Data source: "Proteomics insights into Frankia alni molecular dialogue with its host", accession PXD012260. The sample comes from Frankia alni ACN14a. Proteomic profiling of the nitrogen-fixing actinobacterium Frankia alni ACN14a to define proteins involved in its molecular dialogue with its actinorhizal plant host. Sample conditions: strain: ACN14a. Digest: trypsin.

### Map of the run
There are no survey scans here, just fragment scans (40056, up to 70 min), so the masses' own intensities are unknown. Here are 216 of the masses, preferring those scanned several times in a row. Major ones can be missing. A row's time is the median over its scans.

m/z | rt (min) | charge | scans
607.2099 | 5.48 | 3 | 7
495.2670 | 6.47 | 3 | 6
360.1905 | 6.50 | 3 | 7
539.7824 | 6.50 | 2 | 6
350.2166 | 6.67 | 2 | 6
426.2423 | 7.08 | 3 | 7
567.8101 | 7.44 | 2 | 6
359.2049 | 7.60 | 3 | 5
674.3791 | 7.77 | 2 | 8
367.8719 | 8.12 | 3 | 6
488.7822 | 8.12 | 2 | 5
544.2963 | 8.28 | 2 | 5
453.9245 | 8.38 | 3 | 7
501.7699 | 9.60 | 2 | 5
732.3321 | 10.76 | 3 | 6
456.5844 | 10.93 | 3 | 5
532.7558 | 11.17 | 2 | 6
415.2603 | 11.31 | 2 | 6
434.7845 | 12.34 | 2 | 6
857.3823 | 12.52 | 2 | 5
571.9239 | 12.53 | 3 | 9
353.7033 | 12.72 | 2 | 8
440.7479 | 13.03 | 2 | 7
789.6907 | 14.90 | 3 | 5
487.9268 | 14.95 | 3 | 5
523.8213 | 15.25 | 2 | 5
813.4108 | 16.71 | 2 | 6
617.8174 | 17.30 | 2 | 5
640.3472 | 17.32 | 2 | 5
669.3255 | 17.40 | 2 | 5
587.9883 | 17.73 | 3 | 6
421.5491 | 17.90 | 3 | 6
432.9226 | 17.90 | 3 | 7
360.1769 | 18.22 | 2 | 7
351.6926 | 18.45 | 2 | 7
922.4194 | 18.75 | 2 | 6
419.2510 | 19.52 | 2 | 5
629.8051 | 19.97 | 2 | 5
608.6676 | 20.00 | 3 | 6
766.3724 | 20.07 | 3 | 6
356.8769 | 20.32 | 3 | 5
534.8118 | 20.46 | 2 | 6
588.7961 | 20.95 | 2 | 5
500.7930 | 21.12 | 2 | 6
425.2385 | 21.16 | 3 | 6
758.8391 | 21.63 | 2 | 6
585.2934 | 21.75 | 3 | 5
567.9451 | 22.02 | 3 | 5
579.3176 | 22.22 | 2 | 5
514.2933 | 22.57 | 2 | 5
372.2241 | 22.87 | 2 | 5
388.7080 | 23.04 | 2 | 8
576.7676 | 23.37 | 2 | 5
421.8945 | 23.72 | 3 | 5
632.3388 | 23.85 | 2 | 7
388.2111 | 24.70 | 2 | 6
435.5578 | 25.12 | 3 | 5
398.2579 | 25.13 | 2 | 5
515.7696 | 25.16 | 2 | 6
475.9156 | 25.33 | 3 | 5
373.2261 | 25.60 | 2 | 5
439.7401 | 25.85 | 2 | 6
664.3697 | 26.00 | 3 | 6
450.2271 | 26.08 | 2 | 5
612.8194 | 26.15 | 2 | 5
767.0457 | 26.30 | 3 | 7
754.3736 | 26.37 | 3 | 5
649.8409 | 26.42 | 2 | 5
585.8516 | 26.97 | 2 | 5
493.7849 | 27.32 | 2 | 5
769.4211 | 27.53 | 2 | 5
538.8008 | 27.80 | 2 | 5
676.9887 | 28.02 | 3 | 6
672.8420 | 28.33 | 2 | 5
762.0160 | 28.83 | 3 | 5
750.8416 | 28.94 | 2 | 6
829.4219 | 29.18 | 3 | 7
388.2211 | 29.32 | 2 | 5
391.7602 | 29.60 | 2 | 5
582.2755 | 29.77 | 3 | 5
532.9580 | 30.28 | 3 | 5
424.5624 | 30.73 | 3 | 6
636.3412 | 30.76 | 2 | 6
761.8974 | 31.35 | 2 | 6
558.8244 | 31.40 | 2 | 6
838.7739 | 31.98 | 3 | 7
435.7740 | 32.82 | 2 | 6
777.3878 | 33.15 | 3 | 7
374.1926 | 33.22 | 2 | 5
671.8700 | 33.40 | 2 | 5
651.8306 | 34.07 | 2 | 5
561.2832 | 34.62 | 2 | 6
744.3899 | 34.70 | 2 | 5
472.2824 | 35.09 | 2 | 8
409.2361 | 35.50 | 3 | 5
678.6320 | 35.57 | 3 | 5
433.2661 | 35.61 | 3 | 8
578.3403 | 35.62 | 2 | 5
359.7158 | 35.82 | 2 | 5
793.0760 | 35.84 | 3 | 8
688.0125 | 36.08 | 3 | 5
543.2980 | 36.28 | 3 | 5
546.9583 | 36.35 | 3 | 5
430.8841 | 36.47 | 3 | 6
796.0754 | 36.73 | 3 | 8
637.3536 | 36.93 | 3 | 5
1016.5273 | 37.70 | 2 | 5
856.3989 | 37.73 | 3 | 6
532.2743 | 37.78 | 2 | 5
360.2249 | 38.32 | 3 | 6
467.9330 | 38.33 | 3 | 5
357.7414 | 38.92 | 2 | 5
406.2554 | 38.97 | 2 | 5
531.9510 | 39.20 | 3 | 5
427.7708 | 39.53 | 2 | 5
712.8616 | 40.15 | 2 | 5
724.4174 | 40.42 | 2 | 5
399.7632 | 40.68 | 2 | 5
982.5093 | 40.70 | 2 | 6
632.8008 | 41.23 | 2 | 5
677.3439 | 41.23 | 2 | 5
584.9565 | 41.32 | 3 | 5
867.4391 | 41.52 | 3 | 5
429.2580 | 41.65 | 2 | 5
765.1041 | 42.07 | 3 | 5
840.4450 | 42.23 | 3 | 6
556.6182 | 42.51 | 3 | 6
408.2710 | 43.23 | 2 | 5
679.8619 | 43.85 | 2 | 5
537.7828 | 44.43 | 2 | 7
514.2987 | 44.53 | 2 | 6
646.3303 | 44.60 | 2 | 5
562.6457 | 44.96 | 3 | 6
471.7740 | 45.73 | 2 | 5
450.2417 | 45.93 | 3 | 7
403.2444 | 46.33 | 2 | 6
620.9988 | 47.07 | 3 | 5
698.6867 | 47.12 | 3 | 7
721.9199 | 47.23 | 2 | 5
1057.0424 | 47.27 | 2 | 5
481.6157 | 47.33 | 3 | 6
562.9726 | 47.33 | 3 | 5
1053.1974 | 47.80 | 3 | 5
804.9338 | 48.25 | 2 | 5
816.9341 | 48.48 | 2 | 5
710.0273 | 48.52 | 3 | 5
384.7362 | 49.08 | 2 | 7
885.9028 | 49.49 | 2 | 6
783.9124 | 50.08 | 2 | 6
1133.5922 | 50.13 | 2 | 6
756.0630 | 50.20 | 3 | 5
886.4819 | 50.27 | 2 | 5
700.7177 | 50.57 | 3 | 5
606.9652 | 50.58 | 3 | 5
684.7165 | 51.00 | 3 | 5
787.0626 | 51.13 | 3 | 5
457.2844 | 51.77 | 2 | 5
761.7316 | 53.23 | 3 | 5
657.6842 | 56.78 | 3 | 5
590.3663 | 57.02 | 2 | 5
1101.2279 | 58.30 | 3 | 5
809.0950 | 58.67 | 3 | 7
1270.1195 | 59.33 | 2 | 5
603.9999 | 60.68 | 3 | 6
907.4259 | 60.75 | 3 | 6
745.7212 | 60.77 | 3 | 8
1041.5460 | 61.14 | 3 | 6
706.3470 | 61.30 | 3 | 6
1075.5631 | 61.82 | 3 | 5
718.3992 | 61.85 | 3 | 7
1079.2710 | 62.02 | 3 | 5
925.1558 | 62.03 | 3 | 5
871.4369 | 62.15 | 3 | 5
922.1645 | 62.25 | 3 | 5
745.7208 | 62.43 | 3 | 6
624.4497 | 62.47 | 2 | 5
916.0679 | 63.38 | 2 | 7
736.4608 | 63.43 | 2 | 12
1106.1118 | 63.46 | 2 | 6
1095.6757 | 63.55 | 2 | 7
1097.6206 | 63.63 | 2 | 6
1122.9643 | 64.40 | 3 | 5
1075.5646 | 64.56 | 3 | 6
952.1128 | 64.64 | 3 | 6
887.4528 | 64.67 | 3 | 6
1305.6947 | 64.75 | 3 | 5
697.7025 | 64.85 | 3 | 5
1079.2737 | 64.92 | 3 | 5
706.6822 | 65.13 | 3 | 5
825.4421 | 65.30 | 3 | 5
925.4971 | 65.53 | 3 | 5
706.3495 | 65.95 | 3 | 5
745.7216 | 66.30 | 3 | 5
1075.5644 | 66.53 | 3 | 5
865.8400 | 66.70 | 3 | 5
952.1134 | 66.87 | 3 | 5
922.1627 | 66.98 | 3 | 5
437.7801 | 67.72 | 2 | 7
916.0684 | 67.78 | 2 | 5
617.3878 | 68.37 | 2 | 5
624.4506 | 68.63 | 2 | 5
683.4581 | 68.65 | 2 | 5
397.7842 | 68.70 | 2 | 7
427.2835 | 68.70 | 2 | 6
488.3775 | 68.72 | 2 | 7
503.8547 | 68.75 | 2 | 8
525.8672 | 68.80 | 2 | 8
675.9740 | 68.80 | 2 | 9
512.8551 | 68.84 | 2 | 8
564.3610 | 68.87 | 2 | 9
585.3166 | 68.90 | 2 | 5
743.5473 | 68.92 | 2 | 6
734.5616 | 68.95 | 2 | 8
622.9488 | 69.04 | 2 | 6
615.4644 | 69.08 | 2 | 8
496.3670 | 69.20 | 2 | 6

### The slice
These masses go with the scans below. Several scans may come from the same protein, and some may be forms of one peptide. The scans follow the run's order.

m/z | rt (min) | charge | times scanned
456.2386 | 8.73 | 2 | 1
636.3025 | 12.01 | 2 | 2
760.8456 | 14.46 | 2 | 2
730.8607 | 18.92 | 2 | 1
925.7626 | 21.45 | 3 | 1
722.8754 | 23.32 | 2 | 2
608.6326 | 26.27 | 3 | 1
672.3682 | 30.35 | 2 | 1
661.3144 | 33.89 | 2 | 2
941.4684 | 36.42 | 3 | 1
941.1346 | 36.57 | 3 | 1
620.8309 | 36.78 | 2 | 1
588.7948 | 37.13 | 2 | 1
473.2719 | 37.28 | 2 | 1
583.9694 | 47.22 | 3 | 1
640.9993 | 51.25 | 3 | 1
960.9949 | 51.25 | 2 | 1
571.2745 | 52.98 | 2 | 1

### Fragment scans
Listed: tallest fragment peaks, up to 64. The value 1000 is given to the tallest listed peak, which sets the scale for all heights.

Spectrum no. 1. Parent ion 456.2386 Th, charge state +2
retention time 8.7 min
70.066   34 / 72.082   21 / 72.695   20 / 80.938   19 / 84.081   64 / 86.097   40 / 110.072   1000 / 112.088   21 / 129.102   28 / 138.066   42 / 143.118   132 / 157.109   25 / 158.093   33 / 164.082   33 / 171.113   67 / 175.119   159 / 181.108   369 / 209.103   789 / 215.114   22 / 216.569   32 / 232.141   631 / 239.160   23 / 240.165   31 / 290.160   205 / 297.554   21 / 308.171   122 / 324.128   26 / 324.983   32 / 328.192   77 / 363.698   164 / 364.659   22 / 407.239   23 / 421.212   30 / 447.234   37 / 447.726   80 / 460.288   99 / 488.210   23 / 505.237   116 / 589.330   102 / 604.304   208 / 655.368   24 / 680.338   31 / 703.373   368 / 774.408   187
Peptide call: HAVVSADGR, 99%
Protein: Acetyltransferase (FRAAL1305, Q0RR56)
Fragment annotation: 110.07 is H immonium | 209.10 is b_2 | 232.14 is y_2 | 181.11 is a_2 | 703.37 is y_7 | 604.30 is y_6 | 290.16 is b_3-H2O | 774.41 is y_8 | 175.12 is y_1 | 143.12 is internal AV-CO | 308.17 is b_3 | 505.24 is y_5 | 447.73 is precursor-NH3^2 | 171.11 is internal AV | 447.23 is precursor-H2O^2 | 158.09 is y_1-NH3 | 680.34 is b_7 | 157.11 is y_1-H2O | 407.24 is b_4 | 488.21 is y_5-NH3 | 215.11 is y_2-NH3 | 72.08 is V immonium | 112.09 is R-NH3 immonium

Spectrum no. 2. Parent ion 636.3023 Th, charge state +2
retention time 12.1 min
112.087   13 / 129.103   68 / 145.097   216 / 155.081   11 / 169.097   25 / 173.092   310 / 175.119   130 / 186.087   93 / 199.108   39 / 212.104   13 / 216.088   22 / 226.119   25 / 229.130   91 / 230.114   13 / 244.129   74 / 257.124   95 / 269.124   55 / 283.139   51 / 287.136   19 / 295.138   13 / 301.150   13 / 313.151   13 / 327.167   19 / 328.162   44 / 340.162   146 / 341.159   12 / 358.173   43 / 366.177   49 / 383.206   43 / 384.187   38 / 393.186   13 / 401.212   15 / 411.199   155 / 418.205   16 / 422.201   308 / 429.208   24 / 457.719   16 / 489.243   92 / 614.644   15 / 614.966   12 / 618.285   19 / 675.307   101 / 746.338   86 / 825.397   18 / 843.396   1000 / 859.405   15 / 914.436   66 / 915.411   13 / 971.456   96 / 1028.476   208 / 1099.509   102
Peptide call: TAAGGAPAGEAGADR, 99%
Protein: Enoyl-CoA hydratase/isomerase (FRAAL4713, Q0RGN3)
Fragment annotation: 843.40 is y_9 | 173.09 is b_2 | 422.20 is y_9^2 | 145.10 is a_2 | 1028.48 is y_12 | 411.20 is b_6-H2O | 340.16 is b_5-H2O | 175.12 is y_1 | 1099.51 is y_13 | 675.31 is y_7 | 971.46 is y_11 | 257.12 is internal AAGG | 186.09 is internal AGG | 489.24 is y_5 | 746.34 is y_8 | 244.13 is b_3 | 914.44 is y_10 | 283.14 is b_4-H2O | 358.17 is b_5 | 226.12 is b_3-H2O | 169.10 is internal AP | 429.21 is b_6 | 618.29 is y_6 | 418.21 is y_4 | 457.72 is y_10^2 | 401.21 is a_6 | 112.09 is R-NH3 immonium | 301.15 is b_4 | 155.08 is b_2-H2O

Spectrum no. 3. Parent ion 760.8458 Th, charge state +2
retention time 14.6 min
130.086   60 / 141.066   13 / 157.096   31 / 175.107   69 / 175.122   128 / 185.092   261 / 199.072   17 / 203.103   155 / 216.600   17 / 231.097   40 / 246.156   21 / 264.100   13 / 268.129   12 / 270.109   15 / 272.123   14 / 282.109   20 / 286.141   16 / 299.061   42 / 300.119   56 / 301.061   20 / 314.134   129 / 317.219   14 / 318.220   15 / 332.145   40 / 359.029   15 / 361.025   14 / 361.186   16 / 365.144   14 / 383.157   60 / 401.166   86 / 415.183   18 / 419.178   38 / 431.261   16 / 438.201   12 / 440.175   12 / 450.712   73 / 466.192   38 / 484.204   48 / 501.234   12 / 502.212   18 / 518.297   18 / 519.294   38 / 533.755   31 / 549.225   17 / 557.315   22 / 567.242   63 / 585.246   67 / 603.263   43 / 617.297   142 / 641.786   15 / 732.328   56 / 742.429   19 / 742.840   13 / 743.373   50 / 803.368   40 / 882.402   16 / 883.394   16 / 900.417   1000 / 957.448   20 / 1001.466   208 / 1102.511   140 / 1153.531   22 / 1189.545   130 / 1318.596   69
Peptide call: TTESTTPADNAAADR, 99%
Protein: Enoyl-CoA hydratase/isomerase (FRAAL4713, Q0RGN3)
Fragment annotation: 900.42 is y_9 | 185.09 is b_2-H2O | 1001.47 is y_10 | 203.10 is b_2 | 617.30 is y_6 | 1102.51 is y_11 | 1189.55 is y_12 | 314.13 is b_3-H2O | 175.12 is y_1 | 401.17 is b_4-H2O | 450.71 is y_9^2 | 1318.60 is y_13 | 175.11 is a_2 | 732.33 is y_7 | 603.26 is b_6-H2O | 231.10 is internal TE | 803.37 is y_8 | 332.15 is b_3 | 419.18 is b_4 | 502.21 is b_5-H2O | 882.40 is y_9-H2O | 361.19 is y_3 | 883.39 is y_9-NH3 | 501.23 is y_10^2

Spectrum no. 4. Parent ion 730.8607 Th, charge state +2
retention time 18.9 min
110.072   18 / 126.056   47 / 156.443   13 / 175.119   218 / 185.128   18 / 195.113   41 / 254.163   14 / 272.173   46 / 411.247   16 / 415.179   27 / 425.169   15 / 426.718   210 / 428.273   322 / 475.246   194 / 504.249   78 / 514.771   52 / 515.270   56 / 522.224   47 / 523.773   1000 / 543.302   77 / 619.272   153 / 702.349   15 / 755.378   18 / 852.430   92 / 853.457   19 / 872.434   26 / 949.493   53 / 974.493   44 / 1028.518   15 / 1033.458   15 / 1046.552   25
Peptide call: LADDPPPPDDPRR, 99%
Protein: Acetyltransferase (FRAAL1305, Q0RR56)
Fragment annotation: 523.77 is y_9^2 | 428.27 is y_3 | 175.12 is y_1 | 426.72 is y_7^2 | 475.25 is y_8^2 | 619.27 is internal PPPPDD | 852.43 is y_7 | 504.25 is internal PPPPD | 543.30 is y_4 | 515.27 is y_9-H2O^2 iso1 | 949.49 is y_8 | 514.77 is y_9-H2O^2 | 195.11 is internal PP | 415.18 is b_4 | 1046.55 is y_9 | 755.38 is y_6 | 185.13 is b_2 | 411.25 is y_3-NH3 | 425.17 is internal DDPP | 1033.46 is b_10 | 1028.52 is y_9-H2O | 254.16 is internal PR

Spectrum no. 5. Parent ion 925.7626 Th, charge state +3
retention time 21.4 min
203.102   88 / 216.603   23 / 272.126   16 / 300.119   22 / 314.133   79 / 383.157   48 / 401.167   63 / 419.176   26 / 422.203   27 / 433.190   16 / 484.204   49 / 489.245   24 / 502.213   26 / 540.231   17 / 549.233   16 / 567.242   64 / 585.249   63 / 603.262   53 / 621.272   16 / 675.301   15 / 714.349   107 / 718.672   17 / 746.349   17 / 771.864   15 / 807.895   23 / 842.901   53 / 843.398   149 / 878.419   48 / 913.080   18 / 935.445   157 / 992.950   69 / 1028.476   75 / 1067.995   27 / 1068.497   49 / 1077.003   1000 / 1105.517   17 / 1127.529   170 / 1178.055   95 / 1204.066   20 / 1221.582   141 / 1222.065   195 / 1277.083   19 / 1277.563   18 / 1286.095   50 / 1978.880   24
Peptide call: TTESTTPADNAAADRTAAGGAPAGEAGADR isolated at M+2, 99%
Protein: Enoyl-CoA hydratase/isomerase (FRAAL4713, Q0RGN3)
Fragment annotation: 1077.00 is y_24^2 | 1127.53 is y_25^2 | 935.45 is y_21^2 | 843.40 is y_9 | 1221.58 is y_27^2 | 714.35 is y_16^2 | 1178.06 is y_26^2 | 203.10 is b_2 | 314.13 is b_3-H2O | 1028.48 is y_12 | 992.95 is y_22^2 | 401.17 is b_4-H2O | 842.90 is y_19^2 | 603.26 is b_6-H2O | 1286.10 is y_28^2 | 1068.50 is y_24-NH3^2 | 878.42 is y_20^2 | 1068.00 is y_24-H2O^2 | 422.20 is y_9^2 | 502.21 is b_5-H2O | 419.18 is b_4 | 489.25 is y_5 | 1277.08 is y_28-H2O^2 | 1277.56 is y_28-NH3^2 | 746.35 is y_8 | 621.27 is b_6 | 771.86 is y_17^2 | 675.30 is y_7

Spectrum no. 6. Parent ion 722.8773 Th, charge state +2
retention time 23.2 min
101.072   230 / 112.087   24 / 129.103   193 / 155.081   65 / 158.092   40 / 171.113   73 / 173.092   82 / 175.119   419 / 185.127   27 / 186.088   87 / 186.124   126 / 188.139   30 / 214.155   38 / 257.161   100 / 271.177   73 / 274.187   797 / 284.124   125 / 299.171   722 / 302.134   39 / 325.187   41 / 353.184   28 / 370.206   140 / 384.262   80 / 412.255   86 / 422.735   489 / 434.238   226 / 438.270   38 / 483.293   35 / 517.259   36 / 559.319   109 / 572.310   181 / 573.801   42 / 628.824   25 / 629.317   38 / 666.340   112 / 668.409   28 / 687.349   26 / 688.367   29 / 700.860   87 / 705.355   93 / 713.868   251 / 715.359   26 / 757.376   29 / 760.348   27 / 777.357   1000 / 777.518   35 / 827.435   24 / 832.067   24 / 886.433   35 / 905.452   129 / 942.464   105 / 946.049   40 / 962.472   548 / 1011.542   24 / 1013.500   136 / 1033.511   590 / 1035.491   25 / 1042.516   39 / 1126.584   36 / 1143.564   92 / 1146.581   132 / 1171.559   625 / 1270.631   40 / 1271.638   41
Peptide call: LGQIAGKPMDTTGR, 90%
Protein: Enoyl-CoA hydratase/isomerase (FRAAL4713, Q0RGN3)
Fragment annotation: 777.36 is y_7 | 299.17 is b_3 | 1033.51 is y_10 | 962.47 is y_9 | 175.12 is y_1 | 101.07 is Q immonium | 434.24 is y_4 | 370.21 is internal GQIA | 905.45 is y_8 | 186.12 is internal GK | 666.34 is y_13^2 | 257.16 is internal AGK | 186.09 is internal GQ | 412.26 is b_4 | 384.26 is a_4 | 171.11 is b_2 | 271.18 is a_3 | 573.80 is y_11^2 | 158.09 is y_1-NH3 | 629.32 is y_12-NH3^2 | 517.26 is y_10^2 | 483.29 is b_5 | 668.41 is b_7 | 185.13 is internal IA | 628.82 is y_12-H2O^2 | 112.09 is R-NH3 immonium
Further peaks fit a co-eluting peptide: ATELADREGVEVR/2 at m/z 722.87, with 173.09 is b_2 | 274.19 is y_2 | 302.13 is b_3 | 559.32 is y_5 | 688.37 is y_6 | 886.43 is b_8 | 1042.52 is b_10 | 1171.56 is b_11 | 1270.63 is b_12

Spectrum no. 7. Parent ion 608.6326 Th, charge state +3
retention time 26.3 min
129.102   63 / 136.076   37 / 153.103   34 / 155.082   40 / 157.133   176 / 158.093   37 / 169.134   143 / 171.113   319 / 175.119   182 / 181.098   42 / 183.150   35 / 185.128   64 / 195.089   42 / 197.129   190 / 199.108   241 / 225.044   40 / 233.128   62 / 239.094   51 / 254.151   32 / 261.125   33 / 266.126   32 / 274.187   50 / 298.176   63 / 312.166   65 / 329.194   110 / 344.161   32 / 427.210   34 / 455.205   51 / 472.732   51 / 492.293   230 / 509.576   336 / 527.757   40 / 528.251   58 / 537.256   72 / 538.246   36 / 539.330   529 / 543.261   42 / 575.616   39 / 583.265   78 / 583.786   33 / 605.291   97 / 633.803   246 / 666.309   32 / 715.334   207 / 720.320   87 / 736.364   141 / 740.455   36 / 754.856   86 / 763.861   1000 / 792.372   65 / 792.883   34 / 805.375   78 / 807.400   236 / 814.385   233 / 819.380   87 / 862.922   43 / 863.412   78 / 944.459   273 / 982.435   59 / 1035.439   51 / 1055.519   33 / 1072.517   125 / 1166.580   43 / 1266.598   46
Peptide call: VPTPYGHQHAEDFVAR, 99%
Protein: Acetyltransferase (FRAAL1305, Q0RR56)
Fragment annotation: 763.86 is y_13^2 | 509.58 is y_13^3 | 171.11 is internal VA | 944.46 is y_8 | 633.80 is y_11^2 | 199.11 is internal PT | 807.40 is y_7 | 814.39 is y_14^2 | 492.29 is y_4 | 715.33 is y_12^2 | 197.13 is b_2 | 175.12 is y_1 | 169.13 is a_2 | 736.36 is y_6 | 1072.52 is y_9 | 605.29 is y_10^2 | 720.32 is internal PYGHQH | 754.86 is y_13-H2O^2 | 805.38 is y_14-H2O^2 | 863.41 is b_8-NH3 | 583.27 is internal PYGHQ | 298.18 is b_3 | 233.13 is internal PY-CO | 528.25 is y_9-NH3^2 | 455.21 is internal PYGH | 472.73 is y_8^2 | 1266.60 is y_11 | 195.09 is internal GH | 543.26 is y_14^3 | 181.10 is internal PT-H2O | 527.76 is y_9-H2O^2 | 158.09 is y_1-NH3 | 136.08 is Y immonium | 261.13 is internal PY | 266.13 is internal HQ

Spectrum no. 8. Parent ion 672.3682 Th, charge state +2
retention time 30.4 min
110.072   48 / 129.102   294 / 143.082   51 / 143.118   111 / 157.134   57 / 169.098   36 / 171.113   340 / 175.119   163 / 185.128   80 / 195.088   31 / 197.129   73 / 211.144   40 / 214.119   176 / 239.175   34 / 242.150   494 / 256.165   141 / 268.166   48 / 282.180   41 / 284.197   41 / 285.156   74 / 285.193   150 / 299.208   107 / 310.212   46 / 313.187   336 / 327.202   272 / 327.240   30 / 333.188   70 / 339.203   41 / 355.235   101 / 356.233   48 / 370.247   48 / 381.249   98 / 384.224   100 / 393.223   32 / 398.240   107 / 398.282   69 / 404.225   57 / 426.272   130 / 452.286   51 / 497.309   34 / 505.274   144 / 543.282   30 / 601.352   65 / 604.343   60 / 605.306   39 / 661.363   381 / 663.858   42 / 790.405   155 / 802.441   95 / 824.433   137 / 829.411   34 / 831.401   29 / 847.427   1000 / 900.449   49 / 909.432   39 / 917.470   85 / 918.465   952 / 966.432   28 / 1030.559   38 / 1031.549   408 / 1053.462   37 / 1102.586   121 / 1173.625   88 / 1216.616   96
Peptide call: VAAALAGEGVTAGTR, 99%
Protein: Cyclohex-1-ene-1-carboxylate:CoA ligase (FRAAL3497, Q0RK20)
Fragment annotation: 847.43 is y_9 | 918.47 is y_10 | 242.15 is b_3 | 1031.55 is y_11 | 661.36 is y_7 | 171.11 is b_2 | 313.19 is b_4 | 327.20 is internal AAAL | 214.12 is internal AAA | 175.12 is y_1 | 790.41 is y_8 | 285.19 is a_4 | 505.27 is y_5 | 256.17 is internal AAL | 426.27 is b_5 | 1102.59 is y_12 | 143.12 is a_2 | 1173.63 is y_13 | 185.13 is internal AL | 333.19 is y_3 | 604.34 is y_6 | 157.13 is internal AL-CO | 404.23 is y_4 | 143.08 is internal AA | 900.45 is y_10-H2O | 663.86 is precursor-NH3^2 | 829.41 is y_9-H2O | 497.31 is b_6 | 543.28 is y_12-NH3^2
Further peaks fit a co-eluting peptide: AKGVLQTEHSMTEPDAFR/3 at m/z 673.00, with 393.22 is y_3 | 605.31 is y_5 | 966.43 is y_8 | 1053.46 is y_9

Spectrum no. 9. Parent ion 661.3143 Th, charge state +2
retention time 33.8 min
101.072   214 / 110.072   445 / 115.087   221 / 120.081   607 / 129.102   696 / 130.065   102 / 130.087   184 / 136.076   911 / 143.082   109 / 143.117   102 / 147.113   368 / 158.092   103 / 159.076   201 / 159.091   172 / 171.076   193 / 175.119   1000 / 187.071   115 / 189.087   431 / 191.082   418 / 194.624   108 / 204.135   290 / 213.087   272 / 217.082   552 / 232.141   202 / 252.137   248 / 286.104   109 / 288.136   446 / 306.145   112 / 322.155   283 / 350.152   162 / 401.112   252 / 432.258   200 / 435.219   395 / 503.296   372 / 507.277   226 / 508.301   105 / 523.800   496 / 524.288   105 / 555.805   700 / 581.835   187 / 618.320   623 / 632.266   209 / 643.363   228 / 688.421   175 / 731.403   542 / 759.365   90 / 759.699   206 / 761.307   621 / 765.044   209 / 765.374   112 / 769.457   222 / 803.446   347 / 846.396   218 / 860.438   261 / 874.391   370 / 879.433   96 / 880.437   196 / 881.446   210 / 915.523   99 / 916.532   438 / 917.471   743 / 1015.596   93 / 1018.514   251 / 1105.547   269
Peptide call: TDSTGELDASLGR, 99%
Protein: Enoyl-CoA hydratase/isomerase (FRAAL4713, Q0RGN3)
Fragment annotation: 175.12 is y_1 | 917.47 is y_9 | 618.32 is y_6 | 217.08 is b_2 | 731.40 is y_7 | 189.09 is a_2 | 503.30 is y_5 | 1105.55 is y_11 | 860.44 is y_8 | 1018.51 is y_10 | 232.14 is y_2 | 432.26 is y_4 | 286.10 is b_3-H2O | 158.09 is y_1-NH3

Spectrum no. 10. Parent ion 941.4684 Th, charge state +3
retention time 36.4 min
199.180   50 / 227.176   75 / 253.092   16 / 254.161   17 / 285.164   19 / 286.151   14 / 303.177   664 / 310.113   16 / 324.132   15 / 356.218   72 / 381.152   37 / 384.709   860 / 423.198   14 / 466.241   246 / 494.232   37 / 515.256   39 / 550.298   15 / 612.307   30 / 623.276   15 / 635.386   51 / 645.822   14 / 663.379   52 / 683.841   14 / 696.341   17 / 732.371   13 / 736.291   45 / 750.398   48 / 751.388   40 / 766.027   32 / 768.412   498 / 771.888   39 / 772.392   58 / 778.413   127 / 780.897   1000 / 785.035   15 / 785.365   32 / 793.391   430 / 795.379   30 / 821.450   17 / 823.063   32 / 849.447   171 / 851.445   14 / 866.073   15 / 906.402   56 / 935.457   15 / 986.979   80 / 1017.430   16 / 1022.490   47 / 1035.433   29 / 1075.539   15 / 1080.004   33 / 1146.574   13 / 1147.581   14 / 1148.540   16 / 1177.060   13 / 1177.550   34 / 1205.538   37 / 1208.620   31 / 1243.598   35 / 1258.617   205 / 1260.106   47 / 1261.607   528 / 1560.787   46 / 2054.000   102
Peptide call: LLEIGHDAPEADPPGAVAGQDPRPDQR isolated at M+1, 99%
Protein: Cyclohex-1-ene-1-carboxylate:CoA ligase (FRAAL3497, Q0RK20)
Fragment annotation: 780.90 is y_15^2 | 384.71 is y_6^2 | 303.18 is y_2 | 1261.61 is b_12 | 768.41 is y_6 | 466.24 is internal DPRP | 849.45 is b_8 | 778.41 is b_7 | 2054.00 is b_21 | 986.98 is y_19^2 | 227.18 is b_2 | 356.22 is b_3 | 772.39 is y_15-NH3^2 | 663.38 is b_6 | 635.39 is a_6 | 199.18 is a_2 | 750.40 is y_6-H2O | 1022.49 is y_20^2 | 1260.11 is b_25^2 | 1560.79 is y_15 | 751.39 is y_6-NH3 | 515.26 is y_4 | 771.89 is y_15-H2O^2 | 381.15 is internal GHDA | 1243.60 is b_12-H2O | 1080.00 is y_21^2 | 254.16 is internal PR | 821.45 is a_8 | 1148.54 is y_22^2 | 310.11 is internal GHD | 253.09 is internal HD | 935.46 is precursor-NH3^3 | 324.13 is internal HDA | 1075.54 is b_10 | 286.15 is y_2-NH3 | 683.84 is y_13^2 | 1147.58 is b_11 iso1 | 423.20 is internal IGHD | 732.37 is y_14^2 | 1177.06 is y_23^2 | 1146.57 is b_11

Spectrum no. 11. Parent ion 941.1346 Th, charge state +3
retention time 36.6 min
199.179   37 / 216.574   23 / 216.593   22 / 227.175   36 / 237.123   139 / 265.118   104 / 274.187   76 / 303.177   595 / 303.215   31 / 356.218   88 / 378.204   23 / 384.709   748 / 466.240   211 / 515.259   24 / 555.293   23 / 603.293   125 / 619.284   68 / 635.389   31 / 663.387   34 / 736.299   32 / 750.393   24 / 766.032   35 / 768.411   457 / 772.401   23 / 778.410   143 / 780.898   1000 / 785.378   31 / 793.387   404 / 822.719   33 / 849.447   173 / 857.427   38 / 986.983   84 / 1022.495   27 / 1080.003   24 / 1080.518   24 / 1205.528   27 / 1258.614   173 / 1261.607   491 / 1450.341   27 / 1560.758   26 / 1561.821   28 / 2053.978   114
Peptide call: LLEIGHDAPEADPPGAVAGQDPRPDQR, 90%
Protein: Cyclohex-1-ene-1-carboxylate:CoA ligase (FRAAL3497, Q0RK20)
Fragment annotation: 780.90 is y_15^2 | 384.71 is y_6^2 | 303.18 is y_2 | 1261.61 is b_12 | 768.41 is y_6 | 466.24 is internal DPRP | 849.45 is b_8 | 778.41 is b_7 | 2053.98 is b_21 | 356.22 is b_3 | 986.98 is y_19^2 | 199.18 is a_2 | 227.18 is b_2 | 663.39 is b_6 | 635.39 is a_6 | 1022.50 is y_20^2 | 1080.00 is y_21^2 | 515.26 is y_4 | 750.39 is y_6-H2O

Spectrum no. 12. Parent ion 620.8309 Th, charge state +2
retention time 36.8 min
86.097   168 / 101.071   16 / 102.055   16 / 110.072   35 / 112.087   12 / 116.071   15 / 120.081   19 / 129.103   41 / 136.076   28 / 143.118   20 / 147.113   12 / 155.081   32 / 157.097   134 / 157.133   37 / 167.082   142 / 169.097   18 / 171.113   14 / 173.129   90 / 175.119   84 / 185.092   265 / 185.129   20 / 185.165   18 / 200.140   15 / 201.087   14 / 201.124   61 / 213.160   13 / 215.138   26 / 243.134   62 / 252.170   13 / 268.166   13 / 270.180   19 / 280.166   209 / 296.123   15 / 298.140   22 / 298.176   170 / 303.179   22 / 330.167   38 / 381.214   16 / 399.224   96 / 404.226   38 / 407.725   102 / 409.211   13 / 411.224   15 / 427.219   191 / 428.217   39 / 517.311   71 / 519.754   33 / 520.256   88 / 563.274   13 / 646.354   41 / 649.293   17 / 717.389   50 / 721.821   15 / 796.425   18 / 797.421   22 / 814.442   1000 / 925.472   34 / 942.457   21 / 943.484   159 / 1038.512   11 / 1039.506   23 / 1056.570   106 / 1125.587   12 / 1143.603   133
Peptide call: PSLEPAEITAGR, 99%
Protein: Acetyltransferase (FRAAL1305, Q0RR56)
Fragment annotation: 814.44 is y_8 | 185.09 is b_2 | 280.17 is b_3-H2O | 427.22 is b_4 | 298.18 is b_3 | 86.10 is L/I immonium | 943.48 is y_9 | 167.08 is b_2-H2O | 157.10 is a_2 | 1143.60 is y_11 | 1056.57 is y_10 | 407.73 is y_8^2 | 399.22 is a_4 | 173.13 is internal SL-CO | 175.12 is y_1 | 517.31 is y_5 | 243.13 is internal LE | 201.12 is internal SL | 717.39 is y_7 | 646.35 is y_6 | 330.17 is internal SLE | 404.23 is y_4 | 925.47 is y_9-H2O | 215.14 is internal IT | 298.14 is internal EPA | 797.42 is y_8-NH3 | 303.18 is y_3 | 270.18 is a_3 | 169.10 is internal PA | 796.43 is y_8-H2O | 102.06 is E immonium | 411.22 is internal LEPA | 201.09 is internal AE | 409.21 is b_4-H2O | 1125.59 is y_11-H2O | 112.09 is R-NH3 immonium

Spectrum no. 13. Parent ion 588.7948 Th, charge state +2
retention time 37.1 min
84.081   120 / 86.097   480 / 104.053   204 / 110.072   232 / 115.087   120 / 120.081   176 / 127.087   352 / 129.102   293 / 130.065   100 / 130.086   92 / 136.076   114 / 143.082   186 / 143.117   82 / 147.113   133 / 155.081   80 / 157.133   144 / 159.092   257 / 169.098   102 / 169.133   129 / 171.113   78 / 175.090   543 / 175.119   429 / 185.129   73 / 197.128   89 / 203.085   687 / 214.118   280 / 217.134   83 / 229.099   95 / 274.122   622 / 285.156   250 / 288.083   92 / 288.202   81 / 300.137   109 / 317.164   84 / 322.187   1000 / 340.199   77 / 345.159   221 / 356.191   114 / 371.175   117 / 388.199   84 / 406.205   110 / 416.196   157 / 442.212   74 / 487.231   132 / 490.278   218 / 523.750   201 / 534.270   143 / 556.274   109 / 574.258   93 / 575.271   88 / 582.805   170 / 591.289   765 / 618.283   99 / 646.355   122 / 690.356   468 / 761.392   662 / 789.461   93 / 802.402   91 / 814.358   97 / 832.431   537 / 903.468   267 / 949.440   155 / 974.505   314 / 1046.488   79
Peptide call: AMAAAAVGPDFR, 99%
Protein: Enoyl-CoA hydratase/isomerase (FRAAL4713, Q0RGN3)
Fragment annotation: 322.19 is y_2 | 591.29 is y_5 | 203.09 is b_2 | 761.39 is y_7 | 274.12 is b_3 | 175.09 is a_2 | 832.43 is y_8 | 690.36 is y_6 | 175.12 is y_1 | 127.09 is internal GP-CO | 974.51 is y_10 | 214.12 is internal AAA | 903.47 is y_9 | 285.16 is internal AAAA | 345.16 is b_4 | 104.05 is M immonium | 143.08 is internal AA | 120.08 is F immonium | 416.20 is b_5 | 534.27 is y_4 | 487.23 is b_6 | 115.09 is internal AA-CO | 574.26 is y_5-NH3 | 388.20 is a_5 | 317.16 is a_4 | 143.12 is internal AV-CO | 155.08 is internal GP | 171.11 is internal AV

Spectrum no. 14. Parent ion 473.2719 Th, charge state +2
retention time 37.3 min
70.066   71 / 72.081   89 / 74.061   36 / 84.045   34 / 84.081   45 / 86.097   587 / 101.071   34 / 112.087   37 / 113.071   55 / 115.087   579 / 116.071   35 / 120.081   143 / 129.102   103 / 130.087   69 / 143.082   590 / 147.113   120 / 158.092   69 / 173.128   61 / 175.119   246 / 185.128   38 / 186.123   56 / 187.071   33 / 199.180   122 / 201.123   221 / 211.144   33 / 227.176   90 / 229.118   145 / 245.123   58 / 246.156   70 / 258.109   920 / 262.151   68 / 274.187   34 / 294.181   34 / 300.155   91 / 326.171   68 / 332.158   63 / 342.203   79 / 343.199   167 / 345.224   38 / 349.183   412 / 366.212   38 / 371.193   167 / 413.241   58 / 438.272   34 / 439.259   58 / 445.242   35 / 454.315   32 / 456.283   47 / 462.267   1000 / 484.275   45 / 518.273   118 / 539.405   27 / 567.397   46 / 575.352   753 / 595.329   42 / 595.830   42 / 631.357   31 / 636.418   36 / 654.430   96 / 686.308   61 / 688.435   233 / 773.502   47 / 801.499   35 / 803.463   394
Peptide call: AADLLLSSR, 99%
Protein: Enoyl-CoA hydratase/isomerase (FRAAL4713, Q0RGN3)
Fragment annotation: 462.27 is y_4 | 258.11 is b_3 | 575.35 is y_5 | 143.08 is b_2 | 86.10 is L/I immonium | 115.09 is a_2 | 349.18 is y_3 | 803.46 is y_7 | 175.12 is y_1 | 688.44 is y_6 | 201.12 is internal LS | 343.20 is a_4 | 371.19 is b_4 | 229.12 is internal DL | 199.18 is internal LL-CO | 300.16 is internal ADL | 227.18 is internal LL | 342.20 is internal DLL | 158.09 is y_1-NH3 | 262.15 is y_2 | 332.16 is y_3-NH3 | 173.13 is internal LS-CO | 245.12 is y_2-NH3 | 413.24 is internal ADLL | 456.28 is a_5 | 484.28 is b_5 | 112.09 is R-NH3 immonium | 445.24 is y_4-NH3 | 187.07 is internal AD

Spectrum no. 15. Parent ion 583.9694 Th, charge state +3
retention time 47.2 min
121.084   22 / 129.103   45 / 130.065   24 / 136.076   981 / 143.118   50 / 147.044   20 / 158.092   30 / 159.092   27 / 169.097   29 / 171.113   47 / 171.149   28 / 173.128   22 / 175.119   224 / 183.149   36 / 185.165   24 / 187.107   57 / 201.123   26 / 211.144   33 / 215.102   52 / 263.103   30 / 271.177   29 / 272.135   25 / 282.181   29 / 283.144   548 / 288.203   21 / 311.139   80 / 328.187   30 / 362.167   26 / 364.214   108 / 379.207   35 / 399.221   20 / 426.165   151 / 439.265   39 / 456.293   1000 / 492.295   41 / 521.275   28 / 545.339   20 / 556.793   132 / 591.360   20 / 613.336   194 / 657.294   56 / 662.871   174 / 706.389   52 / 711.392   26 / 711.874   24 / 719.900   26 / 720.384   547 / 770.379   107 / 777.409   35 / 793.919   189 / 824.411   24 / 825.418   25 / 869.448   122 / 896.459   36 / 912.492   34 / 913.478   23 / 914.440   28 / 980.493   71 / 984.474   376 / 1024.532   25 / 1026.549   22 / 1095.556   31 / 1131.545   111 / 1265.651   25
Peptide call: YFDVLAQADRDPAIR, 99%
Protein: Enoyl-CoA hydratase/isomerase (FRAAL4713, Q0RGN3)
Fragment annotation: 456.29 is y_4 | 136.08 is Y immonium | 283.14 is a_2 | 720.38 is y_13^2 | 175.12 is y_1 | 613.34 is y_11^2 | 793.92 is y_14^2 | 662.87 is y_12^2 | 426.17 is b_3 | 556.79 is y_10^2 | 364.21 is y_6^2 | 311.14 is b_2 | 187.11 is internal DV-CO | 215.10 is internal DV | 439.27 is y_4-NH3 | 896.46 is y_8-NH3 | 1095.56 is y_10-NH3 | 328.19 is internal DVL | 158.09 is y_1-NH3 | 263.10 is internal FD | 282.18 is internal PAI | 271.18 is y_2-NH3 | 169.10 is internal PA | 521.28 is y_9^2 | 272.14 is internal DR | 825.42 is y_7-NH3 | 711.87 is y_13-NH3^2 | 913.48 is y_8 | 288.20 is y_2 | 399.22 is internal DVLA

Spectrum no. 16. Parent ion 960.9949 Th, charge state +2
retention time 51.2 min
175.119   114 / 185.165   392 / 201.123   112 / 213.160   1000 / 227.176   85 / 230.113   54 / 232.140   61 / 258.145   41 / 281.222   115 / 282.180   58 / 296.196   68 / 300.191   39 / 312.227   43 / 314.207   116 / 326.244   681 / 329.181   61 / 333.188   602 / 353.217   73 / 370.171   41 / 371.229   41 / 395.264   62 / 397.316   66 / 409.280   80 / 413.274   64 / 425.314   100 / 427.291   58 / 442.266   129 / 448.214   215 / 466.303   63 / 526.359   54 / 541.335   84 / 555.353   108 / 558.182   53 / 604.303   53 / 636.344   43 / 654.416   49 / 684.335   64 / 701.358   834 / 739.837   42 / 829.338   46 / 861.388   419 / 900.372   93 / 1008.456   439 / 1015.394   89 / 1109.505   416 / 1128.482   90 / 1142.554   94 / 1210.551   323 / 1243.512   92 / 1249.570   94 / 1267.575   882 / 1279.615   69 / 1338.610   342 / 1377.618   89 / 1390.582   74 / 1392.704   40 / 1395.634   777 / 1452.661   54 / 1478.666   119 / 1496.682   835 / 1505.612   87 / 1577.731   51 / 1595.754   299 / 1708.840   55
Peptide call: VLIVTGAGTTFC[Carbamidomethyl]PGVDTGR, 99%
Protein: Enoyl-CoA hydratase/isomerase (FRAAL4713, Q0RGN3)
Fragment annotation: 213.16 is b_2 | 1267.58 is y_12 | 1496.68 is y_15 | 701.36 is y_7 | 1395.63 is y_14 | 326.24 is b_3 | 333.19 is y_3 | 1008.46 is y_9 | 861.39 is y_8 | 1109.51 is y_10 | 185.17 is a_2 | 1338.61 is y_13 | 1210.55 is y_11 | 1595.75 is y_16 | 448.21 is y_4 | 1478.67 is y_15-H2O | 314.21 is internal IVT | 175.12 is y_1 | 201.12 is internal VT | 425.31 is b_4 | 1249.57 is y_12-H2O | 1377.62 is y_14-H2O | 227.18 is internal LI | 296.20 is internal IVT-H2O | 397.32 is a_4 | 684.34 is y_7-NH3 | 329.18 is internal VTGA | 232.14 is y_2 | 427.29 is internal LIVT | 1708.84 is y_17 | 230.11 is internal TGA | 526.36 is b_5 | 604.30 is y_6 | 1577.73 is y_16-H2O | 654.42 is b_7 | 739.84 is y_15-H2O^2 | 258.15 is internal VTG | 371.23 is internal IVTG

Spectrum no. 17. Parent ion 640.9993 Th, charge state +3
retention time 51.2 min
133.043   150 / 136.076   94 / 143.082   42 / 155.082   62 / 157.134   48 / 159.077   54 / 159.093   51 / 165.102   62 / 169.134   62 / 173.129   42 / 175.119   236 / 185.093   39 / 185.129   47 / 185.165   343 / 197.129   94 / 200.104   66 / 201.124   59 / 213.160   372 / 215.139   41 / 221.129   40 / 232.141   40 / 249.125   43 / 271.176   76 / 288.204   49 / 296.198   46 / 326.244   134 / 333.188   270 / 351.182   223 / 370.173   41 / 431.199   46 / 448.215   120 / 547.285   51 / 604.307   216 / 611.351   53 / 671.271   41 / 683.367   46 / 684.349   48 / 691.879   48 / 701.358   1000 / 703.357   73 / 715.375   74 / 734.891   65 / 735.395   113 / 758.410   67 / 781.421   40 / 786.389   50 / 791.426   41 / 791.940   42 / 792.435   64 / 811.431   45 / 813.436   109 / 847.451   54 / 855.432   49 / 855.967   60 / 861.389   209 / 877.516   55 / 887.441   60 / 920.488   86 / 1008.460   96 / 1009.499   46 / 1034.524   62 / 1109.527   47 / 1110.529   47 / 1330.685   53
The same neutral mass as scan 16, at another charge and at about the same time. Shared peaks include scan 16's y_1, y_2, y_3, y_4, y_6, y_7, y_8 and y_9.
Peptide call: VLIVTGAGTTFC[Carbamidomethyl]PGVDTGR, 99%
Protein: Enoyl-CoA hydratase/isomerase (FRAAL4713, Q0RGN3)
Fragment annotation: 701.36 is y_7 | 213.16 is b_2 | 185.17 is a_2 | 333.19 is y_3 | 175.12 is y_1 | 351.18 is y_7^2 | 604.31 is y_6 | 861.39 is y_8 | 133.04 is C(cam) immonium | 326.24 is b_3 | 448.22 is y_4 | 1008.46 is y_9 | 155.08 is internal PG | 201.12 is internal VT | 159.08 is internal TG | 547.29 is y_5 | 431.20 is y_8^2 | 249.13 is internal TF | 173.13 is internal VT-CO | 232.14 is y_2 | 221.13 is internal TF-CO

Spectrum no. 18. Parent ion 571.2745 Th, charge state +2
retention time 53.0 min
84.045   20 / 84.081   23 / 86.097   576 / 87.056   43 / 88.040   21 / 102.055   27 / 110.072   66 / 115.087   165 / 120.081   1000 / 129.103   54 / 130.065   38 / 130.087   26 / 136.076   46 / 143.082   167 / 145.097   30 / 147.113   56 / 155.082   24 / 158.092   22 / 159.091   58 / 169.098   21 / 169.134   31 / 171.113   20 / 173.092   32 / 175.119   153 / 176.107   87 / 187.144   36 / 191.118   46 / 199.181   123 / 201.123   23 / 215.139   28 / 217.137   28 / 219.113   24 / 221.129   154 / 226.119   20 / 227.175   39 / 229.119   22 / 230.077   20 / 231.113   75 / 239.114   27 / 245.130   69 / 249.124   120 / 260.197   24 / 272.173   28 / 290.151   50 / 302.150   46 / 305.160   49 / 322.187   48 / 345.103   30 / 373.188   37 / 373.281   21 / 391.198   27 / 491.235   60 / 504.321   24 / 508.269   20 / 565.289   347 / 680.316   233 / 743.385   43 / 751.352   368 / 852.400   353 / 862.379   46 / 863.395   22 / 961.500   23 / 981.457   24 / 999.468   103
Peptide call: AAFTADGWFR, 99%
Protein: Cyclohex-1-ene-1-carboxylate:CoA ligase (FRAAL3497, Q0RK20)
Fragment annotation: 120.08 is F immonium | 751.35 is y_6 | 852.40 is y_7 | 565.29 is y_4 | 680.32 is y_5 | 143.08 is b_2 | 115.09 is a_2 | 221.13 is internal FT-CO | 175.12 is y_1 | 249.12 is internal FT | 999.47 is y_8 | 231.11 is internal FT-H2O | 159.09 is W immonium | 290.15 is b_3 | 305.16 is y_2-NH3 | 322.19 is y_2 | 191.12 is internal AF-CO | 373.19 is b_4-H2O | 173.09 is internal TA | 145.10 is internal TA-CO | 391.20 is b_4 | 155.08 is internal TA-H2O | 981.46 is y_8-H2O | 219.11 is internal AF | 158.09 is y_1-NH3 | 88.04 is D immonium | 508.27 is y_3

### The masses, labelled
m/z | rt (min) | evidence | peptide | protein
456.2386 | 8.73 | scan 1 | HAVVSADGR | Acetyltransferase (Q0RR56)
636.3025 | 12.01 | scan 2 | TAAGGAPAGEAGADR | Enoyl-CoA hydratase/isomerase (Q0RGN3)
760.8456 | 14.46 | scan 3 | TTESTTPADNAAADR | Enoyl-CoA hydratase/isomerase (Q0RGN3)
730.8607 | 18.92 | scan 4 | LADDPPPPDDPRR | Acetyltransferase (Q0RR56)
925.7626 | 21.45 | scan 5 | TTESTTPADNAAADRTAAGGAPAGEAGADR isolated at M+2 | Enoyl-CoA hydratase/isomerase (Q0RGN3)
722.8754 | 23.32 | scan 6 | LGQIAGKPMDTTGR | Enoyl-CoA hydratase/isomerase (Q0RGN3)
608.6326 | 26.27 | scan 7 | VPTPYGHQHAEDFVAR | Acetyltransferase (Q0RR56)
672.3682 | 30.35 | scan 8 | VAAALAGEGVTAGTR | Cyclohex-1-ene-1-carboxylate:CoA ligase (Q0RK20)
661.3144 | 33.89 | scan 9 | TDSTGELDASLGR | Enoyl-CoA hydratase/isomerase (Q0RGN3)
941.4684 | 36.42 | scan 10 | LLEIGHDAPEADPPGAVAGQDPRPDQR isolated at M+1 | Cyclohex-1-ene-1-carboxylate:CoA ligase (Q0RK20)
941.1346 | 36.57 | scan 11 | LLEIGHDAPEADPPGAVAGQDPRPDQR | Cyclohex-1-ene-1-carboxylate:CoA ligase (Q0RK20)
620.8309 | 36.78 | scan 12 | PSLEPAEITAGR | Acetyltransferase (Q0RR56)
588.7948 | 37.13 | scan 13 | AMAAAAVGPDFR | Enoyl-CoA hydratase/isomerase (Q0RGN3)
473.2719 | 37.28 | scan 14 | AADLLLSSR | Enoyl-CoA hydratase/isomerase (Q0RGN3)
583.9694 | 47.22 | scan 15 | YFDVLAQADRDPAIR | Enoyl-CoA hydratase/isomerase (Q0RGN3)
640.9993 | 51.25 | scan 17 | VLIVTGAGTTFC[Carbamidomethyl]PGVDTGR | Enoyl-CoA hydratase/isomerase (Q0RGN3)
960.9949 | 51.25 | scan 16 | VLIVTGAGTTFC[Carbamidomethyl]PGVDTGR | Enoyl-CoA hydratase/isomerase (Q0RGN3)
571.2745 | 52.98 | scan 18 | AAFTADGWFR | Cyclohex-1-ene-1-carboxylate:CoA ligase (Q0RK20)

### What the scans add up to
- Scans 1, 4, 7 and 12: 4 peptides of Acetyltransferase (FRAAL1305, Q0RR56). These scans cover residues 2-13, 42-57, 160-168 and 178-190 of its 190 residues.
- Scans 2, 3, 5, 6, 9, 13, 14, 15, 16 and 17: 9 peptides of Enoyl-CoA hydratase/isomerase (FRAAL4713, Q0RGN3). These scans cover residues 2-31, 70-117, 188-196, 247-259 and 263-274 of its 319 residues.
- Scans 8, 10, 11 and 18: 3 peptides of Cyclohex-1-ene-1-carboxylate:CoA ligase (FRAAL3497, Q0RK20). These scans cover residues 75-89, 166-192 and 426-435 of its 561 residues.